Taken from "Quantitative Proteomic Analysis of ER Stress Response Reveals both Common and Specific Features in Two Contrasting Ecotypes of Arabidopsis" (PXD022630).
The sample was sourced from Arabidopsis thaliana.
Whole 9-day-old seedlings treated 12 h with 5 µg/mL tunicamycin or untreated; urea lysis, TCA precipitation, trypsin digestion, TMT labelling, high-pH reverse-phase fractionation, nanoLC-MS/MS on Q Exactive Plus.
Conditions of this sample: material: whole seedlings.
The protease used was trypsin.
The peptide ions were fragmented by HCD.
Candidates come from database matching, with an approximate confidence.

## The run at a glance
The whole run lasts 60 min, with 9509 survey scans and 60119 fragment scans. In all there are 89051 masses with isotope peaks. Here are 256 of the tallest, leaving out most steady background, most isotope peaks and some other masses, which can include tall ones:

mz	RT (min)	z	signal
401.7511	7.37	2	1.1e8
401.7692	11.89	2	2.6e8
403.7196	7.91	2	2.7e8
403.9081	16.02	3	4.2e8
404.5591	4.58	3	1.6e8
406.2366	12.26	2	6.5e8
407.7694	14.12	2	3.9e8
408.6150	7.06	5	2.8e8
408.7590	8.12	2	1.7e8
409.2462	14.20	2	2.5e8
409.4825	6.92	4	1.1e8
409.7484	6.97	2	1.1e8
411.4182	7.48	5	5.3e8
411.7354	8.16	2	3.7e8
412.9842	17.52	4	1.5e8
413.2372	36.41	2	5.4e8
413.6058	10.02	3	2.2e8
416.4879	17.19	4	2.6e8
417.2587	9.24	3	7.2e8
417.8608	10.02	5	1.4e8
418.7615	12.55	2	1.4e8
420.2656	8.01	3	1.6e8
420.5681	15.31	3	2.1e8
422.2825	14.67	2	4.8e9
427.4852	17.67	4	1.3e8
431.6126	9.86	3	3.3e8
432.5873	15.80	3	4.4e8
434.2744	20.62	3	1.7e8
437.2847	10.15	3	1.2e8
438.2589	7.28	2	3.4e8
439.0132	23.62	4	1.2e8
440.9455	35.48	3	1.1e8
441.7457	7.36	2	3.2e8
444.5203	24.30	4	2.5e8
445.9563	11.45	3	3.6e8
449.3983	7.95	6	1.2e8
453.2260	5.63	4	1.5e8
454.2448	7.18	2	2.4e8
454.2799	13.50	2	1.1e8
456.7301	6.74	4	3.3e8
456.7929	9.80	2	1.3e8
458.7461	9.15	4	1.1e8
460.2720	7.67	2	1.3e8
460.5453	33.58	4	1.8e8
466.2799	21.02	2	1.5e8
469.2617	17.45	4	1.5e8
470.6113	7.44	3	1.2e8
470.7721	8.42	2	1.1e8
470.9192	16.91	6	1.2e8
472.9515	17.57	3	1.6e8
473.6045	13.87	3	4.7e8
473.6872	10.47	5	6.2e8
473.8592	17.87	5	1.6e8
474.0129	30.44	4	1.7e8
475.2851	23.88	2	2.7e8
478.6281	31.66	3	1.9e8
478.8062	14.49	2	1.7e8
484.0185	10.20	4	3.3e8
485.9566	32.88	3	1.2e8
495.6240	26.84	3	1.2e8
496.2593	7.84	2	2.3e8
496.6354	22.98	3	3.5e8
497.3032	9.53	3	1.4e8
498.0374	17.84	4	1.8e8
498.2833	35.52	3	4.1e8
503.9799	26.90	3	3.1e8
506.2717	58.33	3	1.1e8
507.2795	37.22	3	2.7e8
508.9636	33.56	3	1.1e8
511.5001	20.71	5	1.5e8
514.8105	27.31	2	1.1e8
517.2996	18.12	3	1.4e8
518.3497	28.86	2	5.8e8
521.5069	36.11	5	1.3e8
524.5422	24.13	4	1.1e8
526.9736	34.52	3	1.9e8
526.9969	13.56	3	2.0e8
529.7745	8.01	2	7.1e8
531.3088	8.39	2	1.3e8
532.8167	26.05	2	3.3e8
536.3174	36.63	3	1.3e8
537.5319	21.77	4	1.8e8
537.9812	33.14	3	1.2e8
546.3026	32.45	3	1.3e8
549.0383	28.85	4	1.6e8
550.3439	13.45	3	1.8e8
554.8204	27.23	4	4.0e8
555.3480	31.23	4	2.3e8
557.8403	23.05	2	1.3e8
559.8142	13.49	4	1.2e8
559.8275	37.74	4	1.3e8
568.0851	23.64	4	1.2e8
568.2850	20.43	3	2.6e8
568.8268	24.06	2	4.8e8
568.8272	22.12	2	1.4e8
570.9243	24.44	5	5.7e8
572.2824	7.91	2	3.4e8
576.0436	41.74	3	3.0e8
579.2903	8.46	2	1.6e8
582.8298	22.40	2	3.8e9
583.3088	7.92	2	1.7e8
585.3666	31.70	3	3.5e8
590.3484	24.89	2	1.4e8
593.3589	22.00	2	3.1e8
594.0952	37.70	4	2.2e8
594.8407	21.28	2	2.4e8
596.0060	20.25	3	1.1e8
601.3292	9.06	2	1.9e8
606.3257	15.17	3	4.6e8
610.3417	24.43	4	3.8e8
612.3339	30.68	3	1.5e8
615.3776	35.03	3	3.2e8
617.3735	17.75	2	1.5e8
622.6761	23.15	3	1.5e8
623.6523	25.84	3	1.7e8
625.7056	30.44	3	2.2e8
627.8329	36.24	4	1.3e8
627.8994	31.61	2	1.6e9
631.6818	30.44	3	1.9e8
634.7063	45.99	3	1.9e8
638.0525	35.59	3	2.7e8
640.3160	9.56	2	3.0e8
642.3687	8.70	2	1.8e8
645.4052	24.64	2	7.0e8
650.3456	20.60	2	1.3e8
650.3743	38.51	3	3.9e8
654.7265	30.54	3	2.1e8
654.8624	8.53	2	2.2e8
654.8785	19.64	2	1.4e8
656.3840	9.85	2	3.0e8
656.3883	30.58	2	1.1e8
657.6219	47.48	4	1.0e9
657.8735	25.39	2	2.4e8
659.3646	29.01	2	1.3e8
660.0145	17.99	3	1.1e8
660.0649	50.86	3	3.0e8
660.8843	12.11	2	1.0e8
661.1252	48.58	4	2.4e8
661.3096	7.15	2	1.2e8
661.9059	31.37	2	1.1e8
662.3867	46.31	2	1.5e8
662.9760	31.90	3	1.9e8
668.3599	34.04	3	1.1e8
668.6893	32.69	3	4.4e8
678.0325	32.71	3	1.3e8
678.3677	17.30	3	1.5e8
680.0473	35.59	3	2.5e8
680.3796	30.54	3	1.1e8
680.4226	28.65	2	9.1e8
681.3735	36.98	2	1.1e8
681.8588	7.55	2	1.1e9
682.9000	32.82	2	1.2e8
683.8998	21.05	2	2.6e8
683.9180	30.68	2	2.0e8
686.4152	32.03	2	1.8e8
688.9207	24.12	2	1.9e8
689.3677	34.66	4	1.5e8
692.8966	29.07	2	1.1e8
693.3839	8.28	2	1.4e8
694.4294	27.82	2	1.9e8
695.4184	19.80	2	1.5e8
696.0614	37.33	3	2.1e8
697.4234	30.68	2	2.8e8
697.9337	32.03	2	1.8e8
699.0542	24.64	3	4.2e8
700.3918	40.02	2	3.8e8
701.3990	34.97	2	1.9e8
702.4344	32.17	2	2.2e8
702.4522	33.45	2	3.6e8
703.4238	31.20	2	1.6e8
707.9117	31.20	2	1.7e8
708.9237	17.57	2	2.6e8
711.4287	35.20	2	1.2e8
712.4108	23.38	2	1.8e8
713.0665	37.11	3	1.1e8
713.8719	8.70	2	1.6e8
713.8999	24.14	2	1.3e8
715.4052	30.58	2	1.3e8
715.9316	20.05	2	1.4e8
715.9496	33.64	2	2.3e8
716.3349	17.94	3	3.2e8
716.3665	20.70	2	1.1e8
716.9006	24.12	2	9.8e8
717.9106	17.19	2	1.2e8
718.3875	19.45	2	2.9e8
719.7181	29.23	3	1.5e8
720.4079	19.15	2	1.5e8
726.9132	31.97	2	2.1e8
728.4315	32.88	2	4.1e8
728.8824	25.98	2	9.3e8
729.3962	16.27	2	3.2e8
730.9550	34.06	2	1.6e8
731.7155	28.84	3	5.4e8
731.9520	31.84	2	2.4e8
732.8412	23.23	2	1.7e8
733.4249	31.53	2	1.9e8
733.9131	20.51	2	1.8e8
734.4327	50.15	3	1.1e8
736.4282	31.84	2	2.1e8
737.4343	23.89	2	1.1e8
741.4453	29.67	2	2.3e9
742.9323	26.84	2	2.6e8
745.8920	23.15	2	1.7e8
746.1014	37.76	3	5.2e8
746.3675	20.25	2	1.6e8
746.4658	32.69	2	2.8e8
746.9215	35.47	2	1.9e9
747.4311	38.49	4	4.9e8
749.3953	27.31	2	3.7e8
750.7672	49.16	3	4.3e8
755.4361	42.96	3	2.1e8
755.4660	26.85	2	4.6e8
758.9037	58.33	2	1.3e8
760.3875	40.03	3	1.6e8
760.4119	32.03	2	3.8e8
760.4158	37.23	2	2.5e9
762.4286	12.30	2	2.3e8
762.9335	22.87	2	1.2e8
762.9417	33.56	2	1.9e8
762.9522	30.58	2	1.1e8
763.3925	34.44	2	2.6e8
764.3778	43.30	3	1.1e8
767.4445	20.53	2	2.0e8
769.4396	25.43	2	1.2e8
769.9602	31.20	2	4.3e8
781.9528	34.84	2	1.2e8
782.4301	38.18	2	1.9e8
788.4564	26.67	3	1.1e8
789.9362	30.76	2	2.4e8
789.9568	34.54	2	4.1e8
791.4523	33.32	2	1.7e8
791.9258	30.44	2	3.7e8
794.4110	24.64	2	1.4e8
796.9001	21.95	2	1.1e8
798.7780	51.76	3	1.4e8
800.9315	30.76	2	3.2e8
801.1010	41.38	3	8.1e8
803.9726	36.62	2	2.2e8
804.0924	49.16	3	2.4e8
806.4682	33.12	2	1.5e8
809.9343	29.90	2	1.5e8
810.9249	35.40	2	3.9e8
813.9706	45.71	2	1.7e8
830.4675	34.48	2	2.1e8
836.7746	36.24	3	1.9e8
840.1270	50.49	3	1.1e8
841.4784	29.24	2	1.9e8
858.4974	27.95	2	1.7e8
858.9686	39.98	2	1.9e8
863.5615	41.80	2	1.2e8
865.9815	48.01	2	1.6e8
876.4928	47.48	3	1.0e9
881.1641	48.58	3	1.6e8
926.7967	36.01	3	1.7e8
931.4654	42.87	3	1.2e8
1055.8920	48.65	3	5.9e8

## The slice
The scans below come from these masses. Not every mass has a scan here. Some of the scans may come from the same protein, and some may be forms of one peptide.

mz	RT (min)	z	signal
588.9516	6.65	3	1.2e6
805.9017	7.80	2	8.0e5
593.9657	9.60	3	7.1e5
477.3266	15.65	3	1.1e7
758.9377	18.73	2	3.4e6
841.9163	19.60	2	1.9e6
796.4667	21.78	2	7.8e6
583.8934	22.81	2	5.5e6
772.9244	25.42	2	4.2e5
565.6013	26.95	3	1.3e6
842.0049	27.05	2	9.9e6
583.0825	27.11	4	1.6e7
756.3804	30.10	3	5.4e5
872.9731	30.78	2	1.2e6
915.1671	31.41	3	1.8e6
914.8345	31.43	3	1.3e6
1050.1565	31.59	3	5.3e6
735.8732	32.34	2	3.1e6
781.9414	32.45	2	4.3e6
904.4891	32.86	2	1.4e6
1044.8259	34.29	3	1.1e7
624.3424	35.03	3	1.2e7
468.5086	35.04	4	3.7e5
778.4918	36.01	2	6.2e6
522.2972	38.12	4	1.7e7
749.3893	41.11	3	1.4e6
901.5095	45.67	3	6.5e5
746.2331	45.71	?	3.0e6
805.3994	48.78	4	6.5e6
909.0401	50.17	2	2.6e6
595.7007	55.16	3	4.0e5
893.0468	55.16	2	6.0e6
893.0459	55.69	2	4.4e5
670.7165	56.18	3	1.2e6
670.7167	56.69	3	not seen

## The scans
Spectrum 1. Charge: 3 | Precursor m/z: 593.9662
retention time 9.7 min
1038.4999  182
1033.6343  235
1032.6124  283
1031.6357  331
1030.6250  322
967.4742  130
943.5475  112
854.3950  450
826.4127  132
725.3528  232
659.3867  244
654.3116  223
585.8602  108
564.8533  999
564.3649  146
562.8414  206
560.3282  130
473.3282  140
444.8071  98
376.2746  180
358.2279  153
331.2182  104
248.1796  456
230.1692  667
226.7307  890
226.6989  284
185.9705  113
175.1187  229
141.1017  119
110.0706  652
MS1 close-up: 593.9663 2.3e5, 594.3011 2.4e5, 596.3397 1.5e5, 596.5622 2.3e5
Ion assignments: -
Likeliest peptide: not identified

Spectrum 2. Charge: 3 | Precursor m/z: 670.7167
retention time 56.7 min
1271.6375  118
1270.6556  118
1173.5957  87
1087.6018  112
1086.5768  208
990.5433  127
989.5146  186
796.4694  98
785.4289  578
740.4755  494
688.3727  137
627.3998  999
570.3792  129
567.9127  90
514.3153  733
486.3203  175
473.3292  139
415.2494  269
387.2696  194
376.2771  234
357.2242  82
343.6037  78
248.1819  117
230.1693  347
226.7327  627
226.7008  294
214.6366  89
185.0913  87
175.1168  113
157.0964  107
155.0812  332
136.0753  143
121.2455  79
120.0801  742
Ion assignments:
  627.3998 b4
  120.0801 imm. F
  514.3153 b3
  785.4289 y6
  740.4755 b5
  230.1693 cleaved tag
  155.0812 internal PG
  415.2494 b2
  1086.5768 y9
  387.2696 y3
  989.5146 y8
  486.3203 a3
  688.3727 y5
  1270.6556 y11
  175.1168 y1
  157.0964 internal PS-CO
  1173.5957 y10
  185.0913 internal PS
Likeliest peptide: [TMT6plex]-ANVLLPSPGFPWDLVR
Estimated confidence: 99%

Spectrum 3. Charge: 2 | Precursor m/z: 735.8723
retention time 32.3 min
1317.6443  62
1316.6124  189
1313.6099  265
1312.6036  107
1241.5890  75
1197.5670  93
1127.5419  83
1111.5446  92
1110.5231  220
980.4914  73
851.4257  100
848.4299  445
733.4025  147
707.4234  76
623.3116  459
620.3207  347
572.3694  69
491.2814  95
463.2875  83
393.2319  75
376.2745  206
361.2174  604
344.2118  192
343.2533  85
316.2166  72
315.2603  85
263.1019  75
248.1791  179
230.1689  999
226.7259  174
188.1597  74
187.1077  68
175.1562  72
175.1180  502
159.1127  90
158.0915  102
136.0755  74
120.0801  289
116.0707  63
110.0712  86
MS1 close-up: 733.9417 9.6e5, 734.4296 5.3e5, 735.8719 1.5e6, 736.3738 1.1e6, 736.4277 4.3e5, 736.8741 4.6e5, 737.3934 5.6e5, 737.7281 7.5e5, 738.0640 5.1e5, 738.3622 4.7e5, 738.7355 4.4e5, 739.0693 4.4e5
Ion assignments:
  230.1689 cleaved tag
  361.2174 y3
  175.1180 y1
  623.3116 y5
  848.4299 b5
  620.3207 b3
  120.0801 imm. F
  1110.5231 b7
  344.2118 b1
  733.4025 b4
  158.0915 y1-NH3
  851.4257 y7
  491.2814 b2
  1197.5670 b8
  1111.5446 b7+i
  159.1127 internal SV-CO
  463.2875 a2
  1127.5419 y9
  263.1019 internal DF
  316.2166 a1
  187.1077 internal SV
Likeliest peptide: [TMT6plex]-NFEIDFDSVR
Estimated confidence: 99%

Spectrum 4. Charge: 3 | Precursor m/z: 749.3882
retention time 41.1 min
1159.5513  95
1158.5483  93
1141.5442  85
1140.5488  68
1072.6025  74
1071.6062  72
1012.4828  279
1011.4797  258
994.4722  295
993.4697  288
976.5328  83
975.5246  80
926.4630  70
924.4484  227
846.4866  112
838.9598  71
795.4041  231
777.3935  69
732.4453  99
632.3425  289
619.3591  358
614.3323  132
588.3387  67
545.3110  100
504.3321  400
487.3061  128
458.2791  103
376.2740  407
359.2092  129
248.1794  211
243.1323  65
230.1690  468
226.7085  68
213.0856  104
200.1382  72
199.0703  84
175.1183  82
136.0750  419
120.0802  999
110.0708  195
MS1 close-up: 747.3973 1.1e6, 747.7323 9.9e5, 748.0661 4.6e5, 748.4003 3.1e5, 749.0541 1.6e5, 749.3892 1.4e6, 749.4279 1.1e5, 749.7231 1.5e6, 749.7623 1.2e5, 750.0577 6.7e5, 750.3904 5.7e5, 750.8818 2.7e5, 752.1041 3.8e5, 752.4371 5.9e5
Ion assignments:
  120.0802 imm. F
  230.1690 cleaved tag
  136.0750 imm. Y
  376.2740 y1
  504.3321 y2
  619.3591 y3
  994.4722 b7-H2O+i
  632.3425 b4
  993.4697 b7-H2O
  1012.4828 b7+i
  1011.4797 b7
  795.4041 b5
  924.4484 b6
  614.3323 b4-H2O
  359.2092 b1
  487.3061 y2-NH3
  846.4866 y5
  458.2791 b2
  545.3110 b3
  732.4453 y4
  1159.5513 b8+i
  1158.5483 b8
  976.5328 y6+i
  975.5246 y6
  777.3935 b5-H2O
  243.1323 internal LE
Likeliest peptide: [TMT6plex]-EVSSYESFLENLDQK[TMT6plex]
Estimated confidence: 99%

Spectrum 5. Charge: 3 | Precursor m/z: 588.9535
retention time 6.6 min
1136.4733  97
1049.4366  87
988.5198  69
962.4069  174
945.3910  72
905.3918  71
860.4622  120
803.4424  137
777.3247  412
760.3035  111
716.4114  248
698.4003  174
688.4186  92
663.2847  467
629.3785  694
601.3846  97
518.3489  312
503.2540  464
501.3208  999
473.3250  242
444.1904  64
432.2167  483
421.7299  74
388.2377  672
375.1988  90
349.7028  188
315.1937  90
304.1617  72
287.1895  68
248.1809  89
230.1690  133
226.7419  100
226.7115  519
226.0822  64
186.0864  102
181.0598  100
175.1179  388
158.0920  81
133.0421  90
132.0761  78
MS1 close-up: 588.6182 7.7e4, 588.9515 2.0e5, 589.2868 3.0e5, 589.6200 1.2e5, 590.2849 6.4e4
Ion assignments:
  501.3208 b3
  629.3785 b4
  388.2377 b2
  432.2167 y4
  663.2847 y6
  503.2540 y5
  777.3247 y7
  175.1179 y1
  716.4114 b5
  473.3250 a3
  962.4069 y9
  698.4003 b5-H2O
  803.4424 b6
  230.1690 cleaved tag
  860.4622 b7
  760.3035 y7-NH3
  186.0864 internal GQ
  601.3846 a4
  1136.4733 y11
  688.4186 a5
  133.0421 imm. C(cam)
  375.1988 y3
  1049.4366 y10
  158.0920 y1-NH3
  304.1617 y2
  905.3918 y8
  988.5198 b8
  287.1895 b1
  444.1904 y8-H2O²⁺
Likeliest peptide: [TMT6plex]-GTLQSSGQNC[Carbamidomethyl]AGAER
Estimated confidence: 99%

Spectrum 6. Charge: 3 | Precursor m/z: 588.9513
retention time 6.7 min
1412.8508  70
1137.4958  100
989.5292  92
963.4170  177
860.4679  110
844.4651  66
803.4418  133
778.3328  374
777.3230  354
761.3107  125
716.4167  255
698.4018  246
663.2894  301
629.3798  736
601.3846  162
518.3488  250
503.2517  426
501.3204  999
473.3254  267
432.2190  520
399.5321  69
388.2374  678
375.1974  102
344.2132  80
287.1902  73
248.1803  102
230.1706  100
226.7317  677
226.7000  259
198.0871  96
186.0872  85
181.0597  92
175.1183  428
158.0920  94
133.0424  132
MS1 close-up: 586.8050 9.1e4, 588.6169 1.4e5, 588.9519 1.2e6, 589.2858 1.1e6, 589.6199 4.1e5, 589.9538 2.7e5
The same precursor as scan 5 and at about the same time. Shared peaks include scan 5's b6, b7, y1, y3, y4, y5, y6 and y7.
Ion assignments:
  501.3204 b3
  629.3798 b4
  388.2374 b2
  432.2190 y4
  175.1183 y1
  503.2517 y5
  777.3230 y7
  663.2894 y6
  473.3254 a3
  716.4167 b5
  698.4018 b5-H2O
  601.3846 a4
  803.4418 b6
  133.0424 imm. C(cam)
  860.4679 b7
  375.1974 y3
  230.1706 cleaved tag
  158.0920 y1-NH3
  186.0872 internal GQ
  287.1902 b1
Likeliest peptide: [TMT6plex]-GTLQSSGQNC[Carbamidomethyl]AGAER
Estimated confidence: 99%

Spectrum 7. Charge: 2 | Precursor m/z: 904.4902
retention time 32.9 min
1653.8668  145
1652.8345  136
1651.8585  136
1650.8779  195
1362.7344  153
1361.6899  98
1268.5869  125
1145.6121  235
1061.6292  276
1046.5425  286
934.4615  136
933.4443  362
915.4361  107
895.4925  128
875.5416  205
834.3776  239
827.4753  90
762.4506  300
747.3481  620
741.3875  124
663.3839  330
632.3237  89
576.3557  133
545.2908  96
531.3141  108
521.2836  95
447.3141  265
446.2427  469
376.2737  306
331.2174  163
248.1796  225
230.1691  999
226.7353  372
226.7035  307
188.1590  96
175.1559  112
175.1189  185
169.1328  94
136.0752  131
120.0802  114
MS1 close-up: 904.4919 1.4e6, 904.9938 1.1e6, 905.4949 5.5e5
Ion assignments:
  230.1691 cleaved tag
  747.3481 b4
  446.2427 b2
  933.4443 b6
  663.3839 y4
  376.2737 y1
  762.4506 y5
  1046.5425 b7
  1061.6292 y8
  447.3141 y2
  834.3776 b5
  1145.6121 b8
  875.5416 y6
  331.2174 b1
  1362.7344 y10
  934.4615 b6+i
  576.3557 y3
  895.4925 parent-H2O²⁺
  531.3141 y8²⁺
  915.4361 b6-H2O
  1361.6899 b10
  632.3237 b3
Likeliest peptide: [TMT6plex]-TDWDSVIVSEAK[TMT6plex]
Estimated confidence: 99%

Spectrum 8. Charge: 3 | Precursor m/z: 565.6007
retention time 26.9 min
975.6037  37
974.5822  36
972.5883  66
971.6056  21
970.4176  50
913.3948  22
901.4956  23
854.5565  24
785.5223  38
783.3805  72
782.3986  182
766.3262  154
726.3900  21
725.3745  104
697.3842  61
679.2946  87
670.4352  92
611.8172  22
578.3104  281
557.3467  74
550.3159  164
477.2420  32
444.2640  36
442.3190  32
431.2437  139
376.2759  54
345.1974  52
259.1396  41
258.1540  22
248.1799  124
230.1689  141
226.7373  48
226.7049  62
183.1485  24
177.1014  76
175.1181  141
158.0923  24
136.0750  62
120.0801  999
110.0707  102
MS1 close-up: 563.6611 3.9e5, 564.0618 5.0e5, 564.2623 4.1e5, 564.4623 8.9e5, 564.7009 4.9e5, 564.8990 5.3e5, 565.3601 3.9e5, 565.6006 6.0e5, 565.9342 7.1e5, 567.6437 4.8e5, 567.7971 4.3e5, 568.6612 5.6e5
Ion assignments:
  120.0801 imm. F
  578.3104 b4
  782.3986 b6
  550.3159 a4
  766.3262 y7
  175.1181 y1
  230.1689 cleaved tag
  431.2437 b3
  725.3745 b5
  679.2946 y6
  697.3842 a5
  970.4176 y9
  259.1396 y2-NH3
  477.2420 y4
  158.0923 y1-NH3
  913.3948 y8
  258.1540 y2-H2O
  726.3900 b5+i
Likeliest peptide: [TMT6plex]-SGGFFGFSDSSNTR
Estimated confidence: 99%
Another precursor seems to contribute: [TMT6plex]-DVILIATR, charge 2, m/z 565.36; its peaks: b2 444.2640, b3 557.3467, b4 670.4352, y7 785.5223, b6 854.5565

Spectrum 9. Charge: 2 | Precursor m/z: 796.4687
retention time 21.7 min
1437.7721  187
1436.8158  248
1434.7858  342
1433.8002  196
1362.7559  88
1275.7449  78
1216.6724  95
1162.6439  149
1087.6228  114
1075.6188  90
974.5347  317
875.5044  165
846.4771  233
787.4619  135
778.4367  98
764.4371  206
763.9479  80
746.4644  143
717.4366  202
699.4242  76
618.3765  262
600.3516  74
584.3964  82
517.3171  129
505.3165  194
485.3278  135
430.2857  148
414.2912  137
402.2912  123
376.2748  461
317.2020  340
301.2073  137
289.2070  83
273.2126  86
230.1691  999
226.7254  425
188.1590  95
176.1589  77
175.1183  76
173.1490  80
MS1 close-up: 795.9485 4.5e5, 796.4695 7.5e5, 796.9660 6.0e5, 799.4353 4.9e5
Ion assignments:
  230.1691 cleaved tag
  376.2748 y1
  317.2020 b1
  974.5347 b7
  618.3765 b4
  846.4771 b6
  717.4366 b5
  505.3165 y2
  875.5044 y5
  1162.6439 y8
  430.2857 b2
  746.4644 y4
  787.4619 parent-H2O²⁺
  517.3171 b3
  402.2912 a2
  1087.6228 b8
  1216.6724 b9
  1075.6188 y7
  289.2070 a1
  1275.7449 y9
  699.4242 b5-H2O
  600.3516 b4-H2O
Likeliest peptide: [TMT6plex]-SISTVEQIEK[TMT6plex]
Estimated confidence: 99%

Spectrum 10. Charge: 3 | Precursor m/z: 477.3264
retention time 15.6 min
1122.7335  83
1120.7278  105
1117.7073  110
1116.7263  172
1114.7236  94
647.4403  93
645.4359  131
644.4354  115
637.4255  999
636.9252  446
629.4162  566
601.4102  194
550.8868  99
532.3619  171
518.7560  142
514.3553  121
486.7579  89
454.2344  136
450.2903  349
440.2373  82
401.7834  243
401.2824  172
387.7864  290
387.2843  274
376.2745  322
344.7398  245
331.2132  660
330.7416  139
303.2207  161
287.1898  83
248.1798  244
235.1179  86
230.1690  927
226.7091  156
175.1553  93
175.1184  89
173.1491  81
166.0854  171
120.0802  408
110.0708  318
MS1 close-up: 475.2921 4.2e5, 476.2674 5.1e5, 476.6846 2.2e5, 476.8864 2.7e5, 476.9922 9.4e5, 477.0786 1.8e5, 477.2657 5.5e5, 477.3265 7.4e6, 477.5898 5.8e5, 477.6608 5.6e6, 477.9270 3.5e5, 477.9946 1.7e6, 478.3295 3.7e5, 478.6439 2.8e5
Ion assignments:
  230.1690 cleaved tag
  331.2132 b1
  629.4162 y4
  376.2745 y1
  344.7398 b2²⁺
  401.2824 b3²⁺
  532.3619 y3
  303.2207 a1
  514.3553 y3-H2O
Likeliest peptide: [TMT6plex]-TK[TMT6plex]LPGVK[TMT6plex]
Estimated confidence: 99%

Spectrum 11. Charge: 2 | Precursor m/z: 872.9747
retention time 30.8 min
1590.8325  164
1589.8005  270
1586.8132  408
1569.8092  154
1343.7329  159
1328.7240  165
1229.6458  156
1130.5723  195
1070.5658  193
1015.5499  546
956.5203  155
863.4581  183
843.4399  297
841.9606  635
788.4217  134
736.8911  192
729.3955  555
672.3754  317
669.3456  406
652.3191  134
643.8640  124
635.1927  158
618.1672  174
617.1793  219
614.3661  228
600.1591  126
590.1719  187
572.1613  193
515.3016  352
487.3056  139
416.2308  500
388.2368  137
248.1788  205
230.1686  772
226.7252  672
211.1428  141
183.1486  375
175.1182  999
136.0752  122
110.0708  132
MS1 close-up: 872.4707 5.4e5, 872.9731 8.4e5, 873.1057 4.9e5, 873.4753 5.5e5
Ion assignments:
  175.1182 y1
  230.1686 cleaved tag
  729.3955 b5
  1015.5499 y9
  416.2308 b2
  515.3016 b3
  843.4399 b6
  614.3661 b4
  1130.5723 y10
  1070.5658 b8
  863.4581 parent-H2O²⁺
  1328.7240 y12
  1229.6458 y11
  956.5203 b7
  1569.8092 b13
  487.3056 a3
  388.2368 a2
  788.4217 y7
Likeliest peptide: [TMT6plex]-GEVVDNLNLTGLDR via the M+1 peak
Estimated confidence: 99%

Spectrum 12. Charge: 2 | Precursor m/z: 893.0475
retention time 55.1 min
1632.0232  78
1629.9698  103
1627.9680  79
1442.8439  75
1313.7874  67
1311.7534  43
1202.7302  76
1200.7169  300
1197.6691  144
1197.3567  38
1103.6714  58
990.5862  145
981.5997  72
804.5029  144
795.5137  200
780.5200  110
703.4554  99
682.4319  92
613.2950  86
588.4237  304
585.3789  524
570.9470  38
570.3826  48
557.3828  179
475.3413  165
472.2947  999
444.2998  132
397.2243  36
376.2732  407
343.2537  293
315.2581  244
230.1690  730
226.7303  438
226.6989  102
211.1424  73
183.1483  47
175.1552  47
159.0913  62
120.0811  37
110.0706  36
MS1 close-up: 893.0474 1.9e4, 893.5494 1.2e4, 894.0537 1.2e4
Ion assignments:
  472.2947 b2
  230.1690 cleaved tag
  585.3789 b3
  376.2732 y1
  588.4237 y3
  1200.7169 y8
  343.2537 b1
  315.2581 a1
  795.5137 b5
  557.3828 a3
  475.3413 y2
  990.5862 y6
  804.5029 y5
  1197.6691 b8
  444.2998 a2
  703.4554 y4
  682.4319 b4
  613.2950 internal PLWTD
  1442.8439 y10
  211.1424 internal LP
  981.5997 b6
  1313.7874 y9
  159.0913 imm. W
  1103.6714 y7
  183.1483 internal LP-CO
  397.2243 internal PLW
Likeliest peptide: [TMT6plex]-IELPLWTDIVK[TMT6plex]
Estimated confidence: 99%

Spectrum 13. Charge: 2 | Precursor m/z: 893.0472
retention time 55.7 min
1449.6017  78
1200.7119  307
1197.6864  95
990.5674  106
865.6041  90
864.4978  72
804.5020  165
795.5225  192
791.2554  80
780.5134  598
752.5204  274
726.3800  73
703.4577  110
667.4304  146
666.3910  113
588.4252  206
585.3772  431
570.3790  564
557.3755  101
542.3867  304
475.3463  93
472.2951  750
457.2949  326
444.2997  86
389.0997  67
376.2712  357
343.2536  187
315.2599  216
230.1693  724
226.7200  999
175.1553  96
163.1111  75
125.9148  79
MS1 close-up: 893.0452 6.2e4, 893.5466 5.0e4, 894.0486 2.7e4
Same precursor as scan 12. Recurring here: that scan's b8, y1, y2, y3, y4, y5, y6 and y8.
Ion assignments:
  472.2951 b2
  230.1693 cleaved tag
  585.3772 b3
  376.2712 y1
  1200.7119 y8
  315.2599 a1
  588.4252 y3
  795.5225 b5
  343.2536 b1
  804.5020 y5
  703.4577 y4
  990.5674 y6
  557.3755 a3
  1197.6864 b8
  475.3463 y2
  444.2997 a2
  726.3800 internal PLWTDI
Likeliest peptide: [TMT6plex]-IELPLWTDIVK[TMT6plex]
Estimated confidence: 99%

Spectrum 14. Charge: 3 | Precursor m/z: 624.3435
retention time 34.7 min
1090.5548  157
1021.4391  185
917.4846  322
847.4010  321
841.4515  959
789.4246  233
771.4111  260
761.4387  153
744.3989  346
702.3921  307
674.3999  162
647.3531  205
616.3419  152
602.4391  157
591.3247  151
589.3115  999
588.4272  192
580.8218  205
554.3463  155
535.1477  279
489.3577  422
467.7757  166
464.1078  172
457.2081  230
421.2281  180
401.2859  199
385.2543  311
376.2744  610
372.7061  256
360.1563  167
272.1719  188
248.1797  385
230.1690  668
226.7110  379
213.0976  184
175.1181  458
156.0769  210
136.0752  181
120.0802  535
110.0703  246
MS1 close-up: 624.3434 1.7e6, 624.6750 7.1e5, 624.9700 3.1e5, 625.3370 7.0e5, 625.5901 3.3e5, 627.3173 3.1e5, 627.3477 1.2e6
Ion assignments:
  589.3115 b4
  841.4515 y7
  230.1690 cleaved tag
  120.0802 imm. F
  175.1181 y1
  744.3989 y6
  917.4846 b7
  385.2543 y3
  702.3921 b5
  771.4111 b6-H2O
  372.7061 y6²⁺
  789.4246 b6
  457.2081 internal PPFD
  647.3531 y5
  272.1719 y2
  421.2281 y7²⁺
  360.1563 internal PFD
  674.3999 a5
  761.4387 a6
Likeliest peptide: [TMT6plex]-TSGNLSQIPPFDIPR
Estimated confidence: 99%

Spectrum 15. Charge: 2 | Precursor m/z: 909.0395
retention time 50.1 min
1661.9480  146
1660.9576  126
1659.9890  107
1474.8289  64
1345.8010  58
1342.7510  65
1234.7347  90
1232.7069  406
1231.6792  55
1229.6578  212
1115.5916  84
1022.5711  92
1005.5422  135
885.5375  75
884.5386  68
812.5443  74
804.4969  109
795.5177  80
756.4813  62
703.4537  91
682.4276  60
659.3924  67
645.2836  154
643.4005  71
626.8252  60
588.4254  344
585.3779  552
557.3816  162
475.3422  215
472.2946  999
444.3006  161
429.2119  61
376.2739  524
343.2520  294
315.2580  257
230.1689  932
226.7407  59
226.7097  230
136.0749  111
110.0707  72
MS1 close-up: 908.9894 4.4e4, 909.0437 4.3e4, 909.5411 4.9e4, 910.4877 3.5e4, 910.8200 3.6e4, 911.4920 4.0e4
Against scan 12, this peptide measures about 31.98 Da heavier. Shared peaks include scan 12's b3, b4, b5, y1, y2, y3, y4 and y5. Shifted by that mass: scan 12's b8 to 1229.6578, y6 to 1022.5711, y8 to 1232.7069, y9 to 1345.8010, y10 to 1474.8289.
Ion assignments:
  472.2946 b2
  230.1689 cleaved tag
  585.3779 b3
  376.2739 y1
  1232.7069 y8
  588.4254 y3
  343.2520 b1
  315.2580 a1
  475.3422 y2
  1229.6578 b8
  557.3816 a3
  444.3006 a2
  645.2836 internal PLW[Dioxidation]TD
  1005.5422 y6-NH3
  804.4969 y5
  1022.5711 y6
  703.4537 y4
  795.5177 b5
  1342.7510 b9
  1474.8289 y10
  429.2119 internal PLW[Dioxidation]
  682.4276 b4
  1345.8010 y9
Likeliest peptide: [TMT6plex]-IELPLW[Dioxidation]TDIVK[TMT6plex]
Estimated confidence: 90%

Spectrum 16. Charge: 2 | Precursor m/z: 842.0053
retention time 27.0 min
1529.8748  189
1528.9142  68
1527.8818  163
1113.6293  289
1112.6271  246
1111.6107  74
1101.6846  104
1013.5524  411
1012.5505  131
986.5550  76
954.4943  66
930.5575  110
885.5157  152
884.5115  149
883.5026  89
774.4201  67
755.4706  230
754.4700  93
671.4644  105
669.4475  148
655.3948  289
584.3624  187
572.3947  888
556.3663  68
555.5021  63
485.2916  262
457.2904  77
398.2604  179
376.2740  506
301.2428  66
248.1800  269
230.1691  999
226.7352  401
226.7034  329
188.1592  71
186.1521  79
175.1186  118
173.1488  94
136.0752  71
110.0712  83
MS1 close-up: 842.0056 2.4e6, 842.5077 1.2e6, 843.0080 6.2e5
Ion assignments:
  230.1691 cleaved tag
  572.3947 y3
  376.2740 y1
  655.3948 b5
  485.2916 b3
  584.3624 b4
  398.2604 b2
  1012.5505 b8
  671.4644 y4
  754.4700 b6
  883.5026 b7
  457.2904 a3
  1111.6107 b9
  556.3663 a4
Likeliest peptide: [TMT6plex]-PASVAVEEVPVK[TMT6plex]
Estimated confidence: 99%

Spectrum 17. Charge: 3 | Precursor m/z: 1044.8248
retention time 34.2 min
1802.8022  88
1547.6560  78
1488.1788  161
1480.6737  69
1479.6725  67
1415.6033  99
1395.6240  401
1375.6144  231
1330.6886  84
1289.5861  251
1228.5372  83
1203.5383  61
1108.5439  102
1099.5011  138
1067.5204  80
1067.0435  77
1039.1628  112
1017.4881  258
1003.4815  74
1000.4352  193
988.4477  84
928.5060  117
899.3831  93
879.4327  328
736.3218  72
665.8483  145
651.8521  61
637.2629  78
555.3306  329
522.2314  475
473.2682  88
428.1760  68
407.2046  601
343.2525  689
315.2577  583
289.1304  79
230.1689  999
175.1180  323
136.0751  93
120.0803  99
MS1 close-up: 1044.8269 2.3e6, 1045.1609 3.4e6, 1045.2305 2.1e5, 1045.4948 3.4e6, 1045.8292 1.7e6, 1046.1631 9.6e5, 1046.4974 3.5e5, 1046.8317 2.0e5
Ion assignments:
  230.1689 cleaved tag
  343.2525 b1
  407.2046 y3
  315.2577 a1
  522.2314 y4
  1395.6240 y25²⁺
  555.3306 b3
  879.4327 b15²⁺
  175.1180 y1
  1017.4881 b17²⁺
  1289.5861 y23²⁺
  1375.6144 y11
  1000.4352 y8
  665.8483 b10²⁺
  1099.5011 y9
  928.5060 b6-NH3
  1108.5439 b19-H2O²⁺
  120.0803 imm. F
  136.0751 imm. Y
  899.3831 y7
  473.2682 b6²⁺
  1330.6886 b10
  1228.5372 y10
  289.1304 y2-NH3
  637.2629 y5
  1547.6560 y13
  736.3218 y6
  428.1760 internal PGTGD
  1479.6725 b25²⁺
Likeliest peptide: [TMT6plex]-LPDSFRPSSNPGTGDFEVTYVDDTMR
Estimated confidence: 99%

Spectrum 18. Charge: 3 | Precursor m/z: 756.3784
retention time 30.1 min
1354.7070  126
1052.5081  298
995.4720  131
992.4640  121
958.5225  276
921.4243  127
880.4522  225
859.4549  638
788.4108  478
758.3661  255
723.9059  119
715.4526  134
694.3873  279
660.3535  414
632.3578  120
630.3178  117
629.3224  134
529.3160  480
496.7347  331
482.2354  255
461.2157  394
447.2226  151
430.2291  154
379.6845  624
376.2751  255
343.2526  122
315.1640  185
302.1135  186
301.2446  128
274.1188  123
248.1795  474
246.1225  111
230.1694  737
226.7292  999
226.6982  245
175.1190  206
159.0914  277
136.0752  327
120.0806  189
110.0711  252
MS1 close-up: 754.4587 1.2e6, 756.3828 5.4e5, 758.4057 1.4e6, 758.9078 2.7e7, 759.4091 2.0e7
Ion assignments:
  230.1694 cleaved tag
  859.4549 b6
  529.3160 b3
  788.4108 b5
  660.3535 b4
  136.0752 imm. Y
  1052.5081 y10
  694.3873 y6
  958.5225 b7
  482.2354 y4
  880.4522 y8
  175.1190 y1
  995.4720 y9
  632.3578 a4
Likeliest peptide: [TMT6plex]-ELGMQAVQQGDADLVSYGR via the M+1 peak
Estimated confidence: 95%

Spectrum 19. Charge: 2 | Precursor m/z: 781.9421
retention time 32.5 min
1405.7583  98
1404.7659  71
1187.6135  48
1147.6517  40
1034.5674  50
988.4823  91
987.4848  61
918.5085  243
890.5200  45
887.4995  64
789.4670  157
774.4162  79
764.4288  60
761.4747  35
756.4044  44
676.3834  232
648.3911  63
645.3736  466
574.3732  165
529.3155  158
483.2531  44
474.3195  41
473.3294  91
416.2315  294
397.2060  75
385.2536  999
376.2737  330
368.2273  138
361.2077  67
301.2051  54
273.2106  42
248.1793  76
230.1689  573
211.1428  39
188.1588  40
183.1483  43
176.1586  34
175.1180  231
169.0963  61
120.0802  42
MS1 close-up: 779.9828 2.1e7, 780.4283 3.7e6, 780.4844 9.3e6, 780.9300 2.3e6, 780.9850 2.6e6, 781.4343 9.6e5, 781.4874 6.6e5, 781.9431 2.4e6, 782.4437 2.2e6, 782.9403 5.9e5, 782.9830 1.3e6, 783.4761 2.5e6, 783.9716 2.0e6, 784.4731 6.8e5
Ion assignments:
  230.1689 cleaved tag
  645.3736 y4
  376.2737 y1
  416.2315 b2
  918.5085 b6
  676.3834 b4
  529.3155 b3
  789.4670 b5
  774.4162 y5
  397.2060 internal LEPG
  887.4995 y6
  648.3911 a4
  301.2051 b1
  1034.5674 y7
  1187.6135 b9
  890.5200 a6
  756.4044 y5-H2O
  120.0802 imm. F
  273.2106 a1
  1147.6517 y8
  761.4747 a5
Likeliest peptide: [TMT6plex]-ADLFLEPGDK[TMT6plex]
Estimated confidence: 99%

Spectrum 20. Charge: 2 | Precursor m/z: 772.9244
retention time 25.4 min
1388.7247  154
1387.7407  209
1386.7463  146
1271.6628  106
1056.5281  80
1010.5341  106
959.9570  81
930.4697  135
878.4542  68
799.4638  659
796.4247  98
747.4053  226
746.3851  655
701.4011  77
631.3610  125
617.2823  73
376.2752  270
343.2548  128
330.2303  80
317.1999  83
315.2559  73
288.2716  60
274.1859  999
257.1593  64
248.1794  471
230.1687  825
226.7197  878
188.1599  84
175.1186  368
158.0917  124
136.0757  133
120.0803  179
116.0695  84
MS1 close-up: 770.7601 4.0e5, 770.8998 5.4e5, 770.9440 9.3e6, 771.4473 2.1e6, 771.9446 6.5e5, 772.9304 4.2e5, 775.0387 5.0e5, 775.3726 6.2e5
Ion assignments:
  274.1859 y2
  230.1687 cleaved tag
  799.4638 y7
  746.3851 b5
  175.1186 y1
  930.4697 b7
  631.3610 b4
  158.0917 y1-NH3
  1271.6628 b10
  317.1999 b1
  257.1593 y2-NH3
Likeliest peptide: [TMT6plex]-SSINDPSILDVR
Estimated confidence: 99%

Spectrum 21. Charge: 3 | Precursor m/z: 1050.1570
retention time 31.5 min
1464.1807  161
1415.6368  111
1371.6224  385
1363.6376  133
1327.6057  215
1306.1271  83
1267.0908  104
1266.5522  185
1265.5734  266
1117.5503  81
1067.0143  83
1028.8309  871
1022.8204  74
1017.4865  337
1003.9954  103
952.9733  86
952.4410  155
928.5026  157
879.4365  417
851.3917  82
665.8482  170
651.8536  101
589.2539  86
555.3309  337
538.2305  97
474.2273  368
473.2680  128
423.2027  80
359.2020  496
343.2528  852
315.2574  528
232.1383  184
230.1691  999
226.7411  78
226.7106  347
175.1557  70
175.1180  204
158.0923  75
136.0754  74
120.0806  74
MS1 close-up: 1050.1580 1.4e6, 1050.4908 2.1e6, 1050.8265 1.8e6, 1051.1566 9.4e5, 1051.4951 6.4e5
Compared with scan 17, the neutral mass is about 16.00 Da heavier. Shared peaks include scan 17's b1, b3, b6²⁺, b10²⁺, b15²⁺, b17²⁺ and y1. Moved by the same mass: scan 17's y3 to 423.2027, y4 to 538.2305.
Ion assignments:
  230.1691 cleaved tag
  1028.8309 parent-CH4SO³⁺
  343.2528 b1
  315.2574 a1
  359.2020 y3-CH4SO
  879.4365 b15²⁺
  474.2273 y4-CH4SO
  555.3309 b3
  1017.4865 b17²⁺
  1327.6057 y11-CH4SO
  175.1180 y1
  665.8482 b10²⁺
  928.5026 b6-NH3
  952.4410 y8-CH4SO
  1363.6376 b23²⁺
  473.2680 b6²⁺
  538.2305 y4
  952.9733 b16²⁺
  589.2539 y5-CH4SO
  1306.1271 b22²⁺
  1067.0143 b18²⁺
  851.3917 y7-CH4SO
  1117.5503 b19²⁺
  423.2027 y3
  158.0923 y1-NH3
  120.0806 imm. F
  136.0754 imm. Y
Likeliest peptide: [TMT6plex]-LPDSFRPSSNPGTGDFEVTYVDDTM[Oxidation]R
Estimated confidence: 90%

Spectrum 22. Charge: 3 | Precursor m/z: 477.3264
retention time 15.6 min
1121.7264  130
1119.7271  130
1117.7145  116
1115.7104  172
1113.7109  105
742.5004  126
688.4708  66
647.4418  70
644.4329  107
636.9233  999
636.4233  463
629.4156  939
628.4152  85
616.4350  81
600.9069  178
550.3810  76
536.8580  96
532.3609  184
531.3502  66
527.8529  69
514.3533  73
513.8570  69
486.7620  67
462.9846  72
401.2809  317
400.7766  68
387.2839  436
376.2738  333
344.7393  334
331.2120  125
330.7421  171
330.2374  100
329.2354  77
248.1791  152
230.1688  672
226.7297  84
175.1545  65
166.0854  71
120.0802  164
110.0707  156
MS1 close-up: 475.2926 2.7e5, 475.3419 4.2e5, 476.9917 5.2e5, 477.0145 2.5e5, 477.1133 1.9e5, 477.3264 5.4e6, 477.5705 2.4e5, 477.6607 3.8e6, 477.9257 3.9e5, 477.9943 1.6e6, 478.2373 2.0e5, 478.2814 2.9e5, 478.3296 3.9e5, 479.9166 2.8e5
Same precursor as scan 10 and at about the same time. Shared peaks include that scan's b1, b2²⁺, b3²⁺, y1, y3 and y4.
Ion assignments:
  629.4156 y4
  230.1688 cleaved tag
  344.7393 b2²⁺
  376.2738 y1
  401.2809 b3²⁺
  532.3609 y3
  742.5004 y5
  331.2120 b1
  550.3810 y6²⁺
  514.3533 y3-H2O
  527.8529 b6²⁺
  688.4708 b2
Likeliest peptide: [TMT6plex]-TK[TMT6plex]LPGVK[TMT6plex]
Estimated confidence: 99%

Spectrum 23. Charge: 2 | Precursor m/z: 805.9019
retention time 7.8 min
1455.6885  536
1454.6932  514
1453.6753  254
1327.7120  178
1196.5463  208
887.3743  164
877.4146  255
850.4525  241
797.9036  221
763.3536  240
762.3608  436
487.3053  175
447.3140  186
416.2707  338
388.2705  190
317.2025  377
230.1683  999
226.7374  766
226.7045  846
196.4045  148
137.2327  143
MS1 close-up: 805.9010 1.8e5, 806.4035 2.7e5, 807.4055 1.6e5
Ion assignments:
  230.1683 cleaved tag
  762.3608 b5
  317.2025 b1
  416.2707 b2
  763.3536 b5+i
  388.2705 a2
  447.3140 y2
  487.3053 b3
Likeliest peptide: [TMT6plex]-SVAC[Carbamidomethyl]DNC[Carbamidomethyl]QAK[TMT6plex]
Estimated confidence: 99%

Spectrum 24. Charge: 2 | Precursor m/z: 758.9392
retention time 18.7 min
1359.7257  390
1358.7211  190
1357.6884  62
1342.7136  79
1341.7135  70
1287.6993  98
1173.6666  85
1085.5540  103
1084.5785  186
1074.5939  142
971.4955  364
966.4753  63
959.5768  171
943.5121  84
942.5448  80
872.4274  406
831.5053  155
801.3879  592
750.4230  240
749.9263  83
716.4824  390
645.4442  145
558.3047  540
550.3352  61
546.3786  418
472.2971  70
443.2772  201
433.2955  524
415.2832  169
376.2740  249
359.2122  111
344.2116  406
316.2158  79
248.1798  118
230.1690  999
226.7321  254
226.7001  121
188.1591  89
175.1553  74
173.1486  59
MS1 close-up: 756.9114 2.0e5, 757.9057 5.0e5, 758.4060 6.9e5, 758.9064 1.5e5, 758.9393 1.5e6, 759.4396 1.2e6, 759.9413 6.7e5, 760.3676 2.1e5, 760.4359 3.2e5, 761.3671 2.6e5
Ion assignments:
  230.1690 cleaved tag
  801.3879 b5
  558.3047 b3
  433.2955 y2
  546.3786 y3
  344.2116 b1
  872.4274 b6
  716.4824 y5
  971.4955 b7
  376.2740 y1
  750.4230 parent-NH3²⁺
  443.2772 b2
  1084.5785 b8
  959.5768 y7
  415.2832 a2
  831.5053 y6
  645.4442 y4
  1074.5939 y8
  1173.6666 y9
  943.5121 a7
  749.9263 parent-H2O²⁺
  942.5448 y7-NH3
  316.2158 a1
Likeliest peptide: [TMT6plex]-NVDQDAVLGK[TMT6plex]
Estimated confidence: 99%

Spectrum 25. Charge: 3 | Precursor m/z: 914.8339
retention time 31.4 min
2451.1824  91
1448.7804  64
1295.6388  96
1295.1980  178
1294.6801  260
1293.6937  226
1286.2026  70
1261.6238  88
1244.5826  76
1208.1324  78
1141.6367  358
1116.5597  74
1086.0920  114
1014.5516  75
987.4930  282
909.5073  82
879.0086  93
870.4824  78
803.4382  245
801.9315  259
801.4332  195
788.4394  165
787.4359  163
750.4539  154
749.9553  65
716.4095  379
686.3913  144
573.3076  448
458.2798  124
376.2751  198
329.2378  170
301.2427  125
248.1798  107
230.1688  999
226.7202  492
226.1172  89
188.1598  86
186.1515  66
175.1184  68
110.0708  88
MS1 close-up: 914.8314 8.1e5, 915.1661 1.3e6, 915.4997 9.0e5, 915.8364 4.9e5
Ion assignments:
  230.1688 cleaved tag
  573.3076 b3
  716.4095 y4
  1141.6367 y8
  987.4930 b6
  801.9315 b9²⁺+i
  803.4382 y5
  376.2751 y1
  801.4332 b9²⁺
  329.2378 b1
  686.3913 b4
  301.2427 a1
  458.2798 b2
  1244.5826 b8
  1116.5597 b7
  749.9553 y9²⁺
Likeliest peptide: [TMT6plex]-VEDLWDEQK[TMT6plex]PQLSPNEK[TMT6plex]
Estimated confidence: 99%

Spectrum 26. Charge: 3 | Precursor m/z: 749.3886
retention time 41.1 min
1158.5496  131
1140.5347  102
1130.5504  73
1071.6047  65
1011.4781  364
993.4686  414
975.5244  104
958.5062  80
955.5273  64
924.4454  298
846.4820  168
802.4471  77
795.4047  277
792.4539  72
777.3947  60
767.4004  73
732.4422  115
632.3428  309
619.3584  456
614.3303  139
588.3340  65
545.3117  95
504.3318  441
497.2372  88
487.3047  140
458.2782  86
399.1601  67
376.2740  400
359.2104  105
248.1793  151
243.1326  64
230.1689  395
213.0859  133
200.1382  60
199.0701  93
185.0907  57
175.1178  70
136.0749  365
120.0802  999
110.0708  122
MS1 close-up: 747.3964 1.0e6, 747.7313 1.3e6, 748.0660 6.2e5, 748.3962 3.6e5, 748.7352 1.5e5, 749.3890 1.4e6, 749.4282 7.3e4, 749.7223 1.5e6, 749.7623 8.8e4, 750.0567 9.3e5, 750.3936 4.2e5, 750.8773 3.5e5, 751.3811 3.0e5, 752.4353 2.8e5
Same precursor as scan 4 and at about the same time. Recurring here: scan 4's b7, b8, y1, y2, y3, y4, y5 and y6.
Ion assignments:
  120.0802 imm. F
  619.3584 y3
  504.3318 y2
  993.4686 b7-H2O
  376.2740 y1
  230.1689 cleaved tag
  136.0749 imm. Y
  1011.4781 b7
  632.3428 b4
  924.4454 b6
  795.4047 b5
  846.4820 y5
  487.3047 y2-NH3
  614.3303 b4-H2O
  1158.5496 b8
  732.4422 y4
  359.2104 b1
  975.5244 y6
  1140.5347 b8-H2O
  545.3117 b3
  458.2782 b2
  958.5062 y6-NH3
  1130.5504 a8
  767.4004 a5
  243.1326 internal LE
  777.3947 b5-H2O
Likeliest peptide: [TMT6plex]-EVSSYESFLENLDQK[TMT6plex]
Estimated confidence: 99%

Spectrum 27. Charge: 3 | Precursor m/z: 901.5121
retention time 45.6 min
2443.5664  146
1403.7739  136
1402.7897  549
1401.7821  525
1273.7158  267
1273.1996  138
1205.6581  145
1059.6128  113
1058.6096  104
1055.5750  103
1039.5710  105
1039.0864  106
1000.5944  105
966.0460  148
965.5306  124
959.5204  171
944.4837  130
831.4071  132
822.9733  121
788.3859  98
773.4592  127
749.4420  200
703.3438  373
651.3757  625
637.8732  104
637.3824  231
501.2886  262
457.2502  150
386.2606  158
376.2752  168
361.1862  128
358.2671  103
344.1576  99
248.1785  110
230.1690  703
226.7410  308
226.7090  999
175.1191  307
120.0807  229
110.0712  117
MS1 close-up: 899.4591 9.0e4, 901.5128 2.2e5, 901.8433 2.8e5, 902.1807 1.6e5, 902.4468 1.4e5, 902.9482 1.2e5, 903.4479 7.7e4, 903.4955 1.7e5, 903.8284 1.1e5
Ion assignments:
  230.1690 cleaved tag
  651.3757 b8²⁺
  1402.7897 y12+i
  1401.7821 y12
  703.3438 b5
  175.1191 y1
  501.2886 b3
  120.0807 imm. F
  749.4420 b10²⁺
  959.5204 y8
  386.2606 b2
  966.0460 b14²⁺+i
  1205.6581 y10
  1403.7739 y12+2i
  831.4071 b6
  944.4837 b7
  773.4592 y6
  965.5306 b14²⁺
  822.9733 b11²⁺
  1059.6128 y9+i
  1039.0864 b15²⁺
  1000.5944 y15²⁺
  1039.5710 b15²⁺+i
  1058.6096 y9
  358.2671 a2
Likeliest peptide: [TMT6plex]-GVDSDQLK[TMT6plex]PVFVGEFPQLLR
Estimated confidence: 99%

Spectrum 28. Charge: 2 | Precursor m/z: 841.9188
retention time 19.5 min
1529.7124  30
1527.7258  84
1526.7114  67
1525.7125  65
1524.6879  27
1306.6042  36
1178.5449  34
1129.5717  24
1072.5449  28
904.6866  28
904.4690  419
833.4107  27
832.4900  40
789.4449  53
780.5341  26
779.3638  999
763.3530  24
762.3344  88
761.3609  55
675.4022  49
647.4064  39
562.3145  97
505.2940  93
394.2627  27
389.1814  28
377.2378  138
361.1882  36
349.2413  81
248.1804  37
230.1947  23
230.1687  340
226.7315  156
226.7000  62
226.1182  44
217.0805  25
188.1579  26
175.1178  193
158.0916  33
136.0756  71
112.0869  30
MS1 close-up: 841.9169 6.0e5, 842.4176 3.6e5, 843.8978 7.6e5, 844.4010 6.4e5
Ion assignments:
  779.3638 y7
  904.4690 b6
  230.1687 cleaved tag
  175.1178 y1
  377.2378 b1
  562.3145 b3
  505.2940 b2
  762.3344 y7-NH3
  349.2413 a1
  136.0756 imm. Y
  761.3609 y7-H2O
  789.4449 b5
  675.4022 b4
  226.1182 internal PAG
  647.4064 a4
  1306.6042 y12
  1178.5449 y11
  158.0916 y1-NH3
  112.0869 imm. R-NH3
  1072.5449 b8
  389.1814 internal PAGY
  833.4107 parent-NH3²⁺
  217.0805 internal SE
  1129.5717 b9
Likeliest peptide: [TMT6plex]-FQGINDPAGYSER
Estimated confidence: 99%

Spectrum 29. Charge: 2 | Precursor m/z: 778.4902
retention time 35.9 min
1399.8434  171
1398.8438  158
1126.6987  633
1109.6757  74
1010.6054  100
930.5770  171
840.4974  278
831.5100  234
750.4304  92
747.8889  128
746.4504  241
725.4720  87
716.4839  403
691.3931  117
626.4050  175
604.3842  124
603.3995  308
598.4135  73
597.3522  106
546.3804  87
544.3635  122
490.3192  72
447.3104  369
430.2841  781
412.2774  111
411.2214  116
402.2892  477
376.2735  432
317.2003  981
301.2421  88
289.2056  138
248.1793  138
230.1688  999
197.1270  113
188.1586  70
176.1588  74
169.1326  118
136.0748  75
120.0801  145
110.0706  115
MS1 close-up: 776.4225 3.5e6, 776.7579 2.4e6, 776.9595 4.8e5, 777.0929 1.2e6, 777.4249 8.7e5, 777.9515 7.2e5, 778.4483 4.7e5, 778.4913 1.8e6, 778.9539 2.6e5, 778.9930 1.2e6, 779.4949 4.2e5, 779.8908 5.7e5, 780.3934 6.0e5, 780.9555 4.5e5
Ion assignments:
  230.1688 cleaved tag
  317.2003 b1
  430.2841 b2
  1126.6987 y9
  402.2892 a2
  376.2735 y1
  716.4839 y5
  447.3104 y2
  603.3995 y4
  840.4974 b6
  831.5100 y6
  626.4050 b4
  930.5770 y7
  289.2056 a1
  169.1326 internal PV-CO
  411.2214 internal PVVD
  197.1270 internal PV
  412.2774 b2-H2O
  1010.6054 b8
  546.3804 y3
  725.4720 b5
  1109.6757 b9
  598.4135 a4
Likeliest peptide: [TMT6plex]-SIPVVDLGVAK[TMT6plex]
Estimated confidence: 99%

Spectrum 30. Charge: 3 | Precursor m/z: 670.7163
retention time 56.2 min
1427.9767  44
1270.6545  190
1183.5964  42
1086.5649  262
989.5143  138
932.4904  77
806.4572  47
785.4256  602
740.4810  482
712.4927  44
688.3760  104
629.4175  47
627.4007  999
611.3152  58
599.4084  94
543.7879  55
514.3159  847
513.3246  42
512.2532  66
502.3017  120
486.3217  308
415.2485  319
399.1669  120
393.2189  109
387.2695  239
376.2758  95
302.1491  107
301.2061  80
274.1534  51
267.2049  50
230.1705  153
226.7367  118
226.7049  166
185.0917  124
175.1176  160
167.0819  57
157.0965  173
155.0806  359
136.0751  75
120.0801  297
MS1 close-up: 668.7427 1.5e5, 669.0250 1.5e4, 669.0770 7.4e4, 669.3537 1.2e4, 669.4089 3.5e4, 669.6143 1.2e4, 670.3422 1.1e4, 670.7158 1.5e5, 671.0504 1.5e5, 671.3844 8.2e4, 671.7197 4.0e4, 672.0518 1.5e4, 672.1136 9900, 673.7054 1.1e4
Same precursor as scan 2. The peaks in common include that scan's b5, y1, y3, y5, y6, y8, y9 and y11.
Ion assignments:
  627.4007 b4
  514.3159 b3
  785.4256 y6
  740.4810 b5
  155.0806 internal PG
  415.2485 b2
  486.3217 a3
  120.0801 imm. F
  1086.5649 y9
  387.2695 y3
  1270.6545 y11
  157.0965 internal PS-CO
  175.1176 y1
  230.1705 cleaved tag
  989.5143 y8
  185.0917 internal PS
  502.3017 y4
  399.1669 internal PWD
  393.2189 y6²⁺
  302.1491 internal PGF
  688.3760 y5
  599.4084 a4
  301.2061 b1
  932.4904 y7
  512.2532 internal PWDL
  611.3152 internal PWDLV
  167.0819 internal PS-H2O
  543.7879 y9²⁺
  712.4927 a5
Likeliest peptide: [TMT6plex]-ANVLLPSPGFPWDLVR
Estimated confidence: 99%

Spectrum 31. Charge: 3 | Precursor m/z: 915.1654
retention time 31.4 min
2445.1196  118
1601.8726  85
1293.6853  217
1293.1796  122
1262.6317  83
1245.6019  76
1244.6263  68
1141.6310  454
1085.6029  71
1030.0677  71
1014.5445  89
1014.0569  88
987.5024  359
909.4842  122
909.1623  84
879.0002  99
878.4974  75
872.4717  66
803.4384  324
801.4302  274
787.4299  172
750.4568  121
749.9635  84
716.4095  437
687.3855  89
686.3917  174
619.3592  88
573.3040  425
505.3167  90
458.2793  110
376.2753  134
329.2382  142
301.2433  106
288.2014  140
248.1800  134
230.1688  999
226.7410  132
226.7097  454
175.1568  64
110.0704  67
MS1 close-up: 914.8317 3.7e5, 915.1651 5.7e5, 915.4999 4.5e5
Ion assignments:
  230.1688 cleaved tag
  1141.6310 y8
  716.4095 y4
  573.3040 b3
  987.5024 b6
  803.4384 y5
  801.4302 b9²⁺
  686.3917 b4
  329.2382 b1
  376.2753 y1
  909.4842 parent-NH3³⁺+i
  750.4568 y9²⁺+i
  458.2793 b2
  301.2433 a1
  879.0002 y11²⁺+i
  505.3167 y2
  1014.5445 b13²⁺+i
  687.3855 b4+i
  619.3592 y3
  1014.0569 b13²⁺
  1601.8726 b9
  749.9635 y9²⁺
  909.1623 parent-NH3³⁺
  878.4974 y11²⁺
  1085.6029 y14²⁺
  1244.6263 b8
  872.4717 b5
Likeliest peptide: [TMT6plex]-VEDLWDEQK[TMT6plex]PQLSPNEK[TMT6plex] via the M+1 peak
Estimated confidence: 99%

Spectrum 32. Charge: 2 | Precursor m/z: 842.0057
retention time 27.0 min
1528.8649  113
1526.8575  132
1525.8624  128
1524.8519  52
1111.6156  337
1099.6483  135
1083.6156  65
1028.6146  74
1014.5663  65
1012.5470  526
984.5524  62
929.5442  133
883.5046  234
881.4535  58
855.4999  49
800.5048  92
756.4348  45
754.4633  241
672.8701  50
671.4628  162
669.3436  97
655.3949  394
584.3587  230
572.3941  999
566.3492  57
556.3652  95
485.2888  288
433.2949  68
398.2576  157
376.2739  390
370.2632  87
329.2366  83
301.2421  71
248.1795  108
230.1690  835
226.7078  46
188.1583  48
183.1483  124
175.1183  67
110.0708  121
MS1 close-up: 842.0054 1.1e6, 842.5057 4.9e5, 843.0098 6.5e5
Same precursor as scan 16 and at about the same time. Recurring here: scan 16's b5, b6, b7, b8, b9, y1, y3 and y4.
Ion assignments:
  572.3941 y3
  230.1690 cleaved tag
  1012.5470 b8
  655.3949 b5
  376.2739 y1
  1111.6156 b9
  485.2888 b3
  754.4633 b6
  883.5046 b7
  584.3587 b4
  671.4628 y4
  398.2576 b2
  1099.6483 y8
  929.5442 y6
  556.3652 a4
  800.5048 y5
  370.2632 a2
  1028.6146 y7
  1083.6156 a9
  984.5524 a8
  566.3492 b4-H2O
  855.4999 a7
Likeliest peptide: [TMT6plex]-PASVAVEEVPVK[TMT6plex]
Estimated confidence: 99%

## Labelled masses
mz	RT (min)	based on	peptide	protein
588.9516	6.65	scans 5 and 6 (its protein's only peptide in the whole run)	[TMT6plex]-GTLQSSGQNC[Carbamidomethyl]AGAER	ALDH22A1 (rests on one peptide)
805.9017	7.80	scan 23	[TMT6plex]-SVAC[Carbamidomethyl]DNC[Carbamidomethyl]QAK[TMT6plex]	Uncharacterized protein (A0A178UH48)
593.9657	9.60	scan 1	unknown	-
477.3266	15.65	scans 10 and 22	[TMT6plex]-TK[TMT6plex]LPGVK[TMT6plex]	GLY3
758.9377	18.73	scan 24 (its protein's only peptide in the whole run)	[TMT6plex]-NVDQDAVLGK[TMT6plex]	At3g23620 (rests on one peptide)
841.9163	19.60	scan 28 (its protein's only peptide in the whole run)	[TMT6plex]-FQGINDPAGYSER	NAD(P)-binding Rossmann-fold superfamily protein (A0A178VUD5) (rests on one peptide)
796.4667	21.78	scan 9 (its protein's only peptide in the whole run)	[TMT6plex]-SISTVEQIEK[TMT6plex]	BSL1 (rests on one peptide)
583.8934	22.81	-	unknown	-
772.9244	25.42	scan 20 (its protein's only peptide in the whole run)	[TMT6plex]-SSINDPSILDVR	EX2 (rests on one peptide)
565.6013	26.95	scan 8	[TMT6plex]-SGGFFGFSDSSNTR	Uncharacterized protein (A0A178UH48)
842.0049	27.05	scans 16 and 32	[TMT6plex]-PASVAVEEVPVK[TMT6plex]	LIL3.2
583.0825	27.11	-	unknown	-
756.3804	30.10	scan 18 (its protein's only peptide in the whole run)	[TMT6plex]-ELGMQAVQQGDADLVSYGR via the M+1 peak	OPR3 (rests on one peptide)
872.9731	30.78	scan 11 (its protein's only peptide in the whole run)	[TMT6plex]-GEVVDNLNLTGLDR via the M+1 peak	At3g23620 (rests on one peptide)
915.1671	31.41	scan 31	[TMT6plex]-VEDLWDEQK[TMT6plex]PQLSPNEK[TMT6plex] via the M+1 peak	KING1
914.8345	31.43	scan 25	[TMT6plex]-VEDLWDEQK[TMT6plex]PQLSPNEK[TMT6plex]	KING1
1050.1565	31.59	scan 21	[TMT6plex]-LPDSFRPSSNPGTGDFEVTYVDDTM[Oxidation]R	PAP6
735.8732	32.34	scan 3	[TMT6plex]-NFEIDFDSVR	CORI3
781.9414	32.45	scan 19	[TMT6plex]-ADLFLEPGDK[TMT6plex]	GLY3
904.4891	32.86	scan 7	[TMT6plex]-TDWDSVIVSEAK[TMT6plex]	LIL3.2
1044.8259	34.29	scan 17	[TMT6plex]-LPDSFRPSSNPGTGDFEVTYVDDTMR	PAP6
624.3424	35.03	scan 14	[TMT6plex]-TSGNLSQIPPFDIPR	PAP6
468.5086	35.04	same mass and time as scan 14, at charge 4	[TMT6plex]-TSGNLSQIPPFDIPR	PAP6
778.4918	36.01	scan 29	[TMT6plex]-SIPVVDLGVAK[TMT6plex]	KING1
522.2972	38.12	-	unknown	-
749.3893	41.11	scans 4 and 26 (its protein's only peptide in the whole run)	[TMT6plex]-EVSSYESFLENLDQK[TMT6plex]	Uncharacterized protein (A0A654E7L6) (rests on one peptide)
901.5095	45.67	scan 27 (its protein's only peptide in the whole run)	[TMT6plex]-GVDSDQLK[TMT6plex]PVFVGEFPQLLR	NUP133 (rests on one peptide)
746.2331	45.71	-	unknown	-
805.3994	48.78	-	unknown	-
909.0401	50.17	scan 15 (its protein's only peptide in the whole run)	[TMT6plex]-IELPLW[Dioxidation]TDIVK[TMT6plex]	RPS19B (or a close relative) (rests on one peptide)
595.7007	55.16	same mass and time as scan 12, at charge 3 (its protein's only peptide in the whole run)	[TMT6plex]-IELPLWTDIVK[TMT6plex]	RPS19B (or a close relative) (rests on one peptide)
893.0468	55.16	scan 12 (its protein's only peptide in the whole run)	[TMT6plex]-IELPLWTDIVK[TMT6plex]	RPS19B (or a close relative) (rests on one peptide)
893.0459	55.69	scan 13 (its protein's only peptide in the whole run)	[TMT6plex]-IELPLWTDIVK[TMT6plex]	RPS19B (or a close relative) (rests on one peptide)
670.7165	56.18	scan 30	[TMT6plex]-ANVLLPSPGFPWDLVR	CORI3
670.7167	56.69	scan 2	[TMT6plex]-ANVLLPSPGFPWDLVR	CORI3

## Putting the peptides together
- Scans 2, 3 and 30: 2 peptides of Cystine lyase CORI3 (CORI3, Q9SUR6). These scans cover residues 125-140 and 158-167 of its 422 residues.
- Scans 7, 16 and 32: 2 peptides of Light-harvesting complex-like protein 3 isotype 2, chloroplastic (LIL3.2, Q6NKS4). These scans cover residues 59-70 and 120-131 of its 258 residues.
- Scans 8 and 23: 2 peptides of Uncharacterized protein (AXX17_At5g15360, A0A178UH48). These scans cover residues 65-88 of its 99 residues.
- Scans 10, 19 and 22: 2 peptides of Persulfide dioxygenase ETHE1 homolog, mitochondrial (GLY3, Q9C8L4). These scans cover residues 124-130 and 141-150 of its 294 residues.
- Scans 11 and 24: 2 peptides of Ribosome production factor 2 homolog (At3g23620, Q9LUG5). These scans cover residues 172-185 and 257-266 of its 314 residues.
- Scans 14, 17 and 21: 2 peptides of Plastid-lipid-associated protein 6, chloroplastic (PAP6, Q9LW57). These scans cover residues 229-269 of its 284 residues.
- Scans 25, 29 and 31: 2 peptides of SNF1-related protein kinase regulatory subunit gamma-1 (KING1, Q8LBB2). These scans cover residues 32-48 and 214-224 of its 424 residues.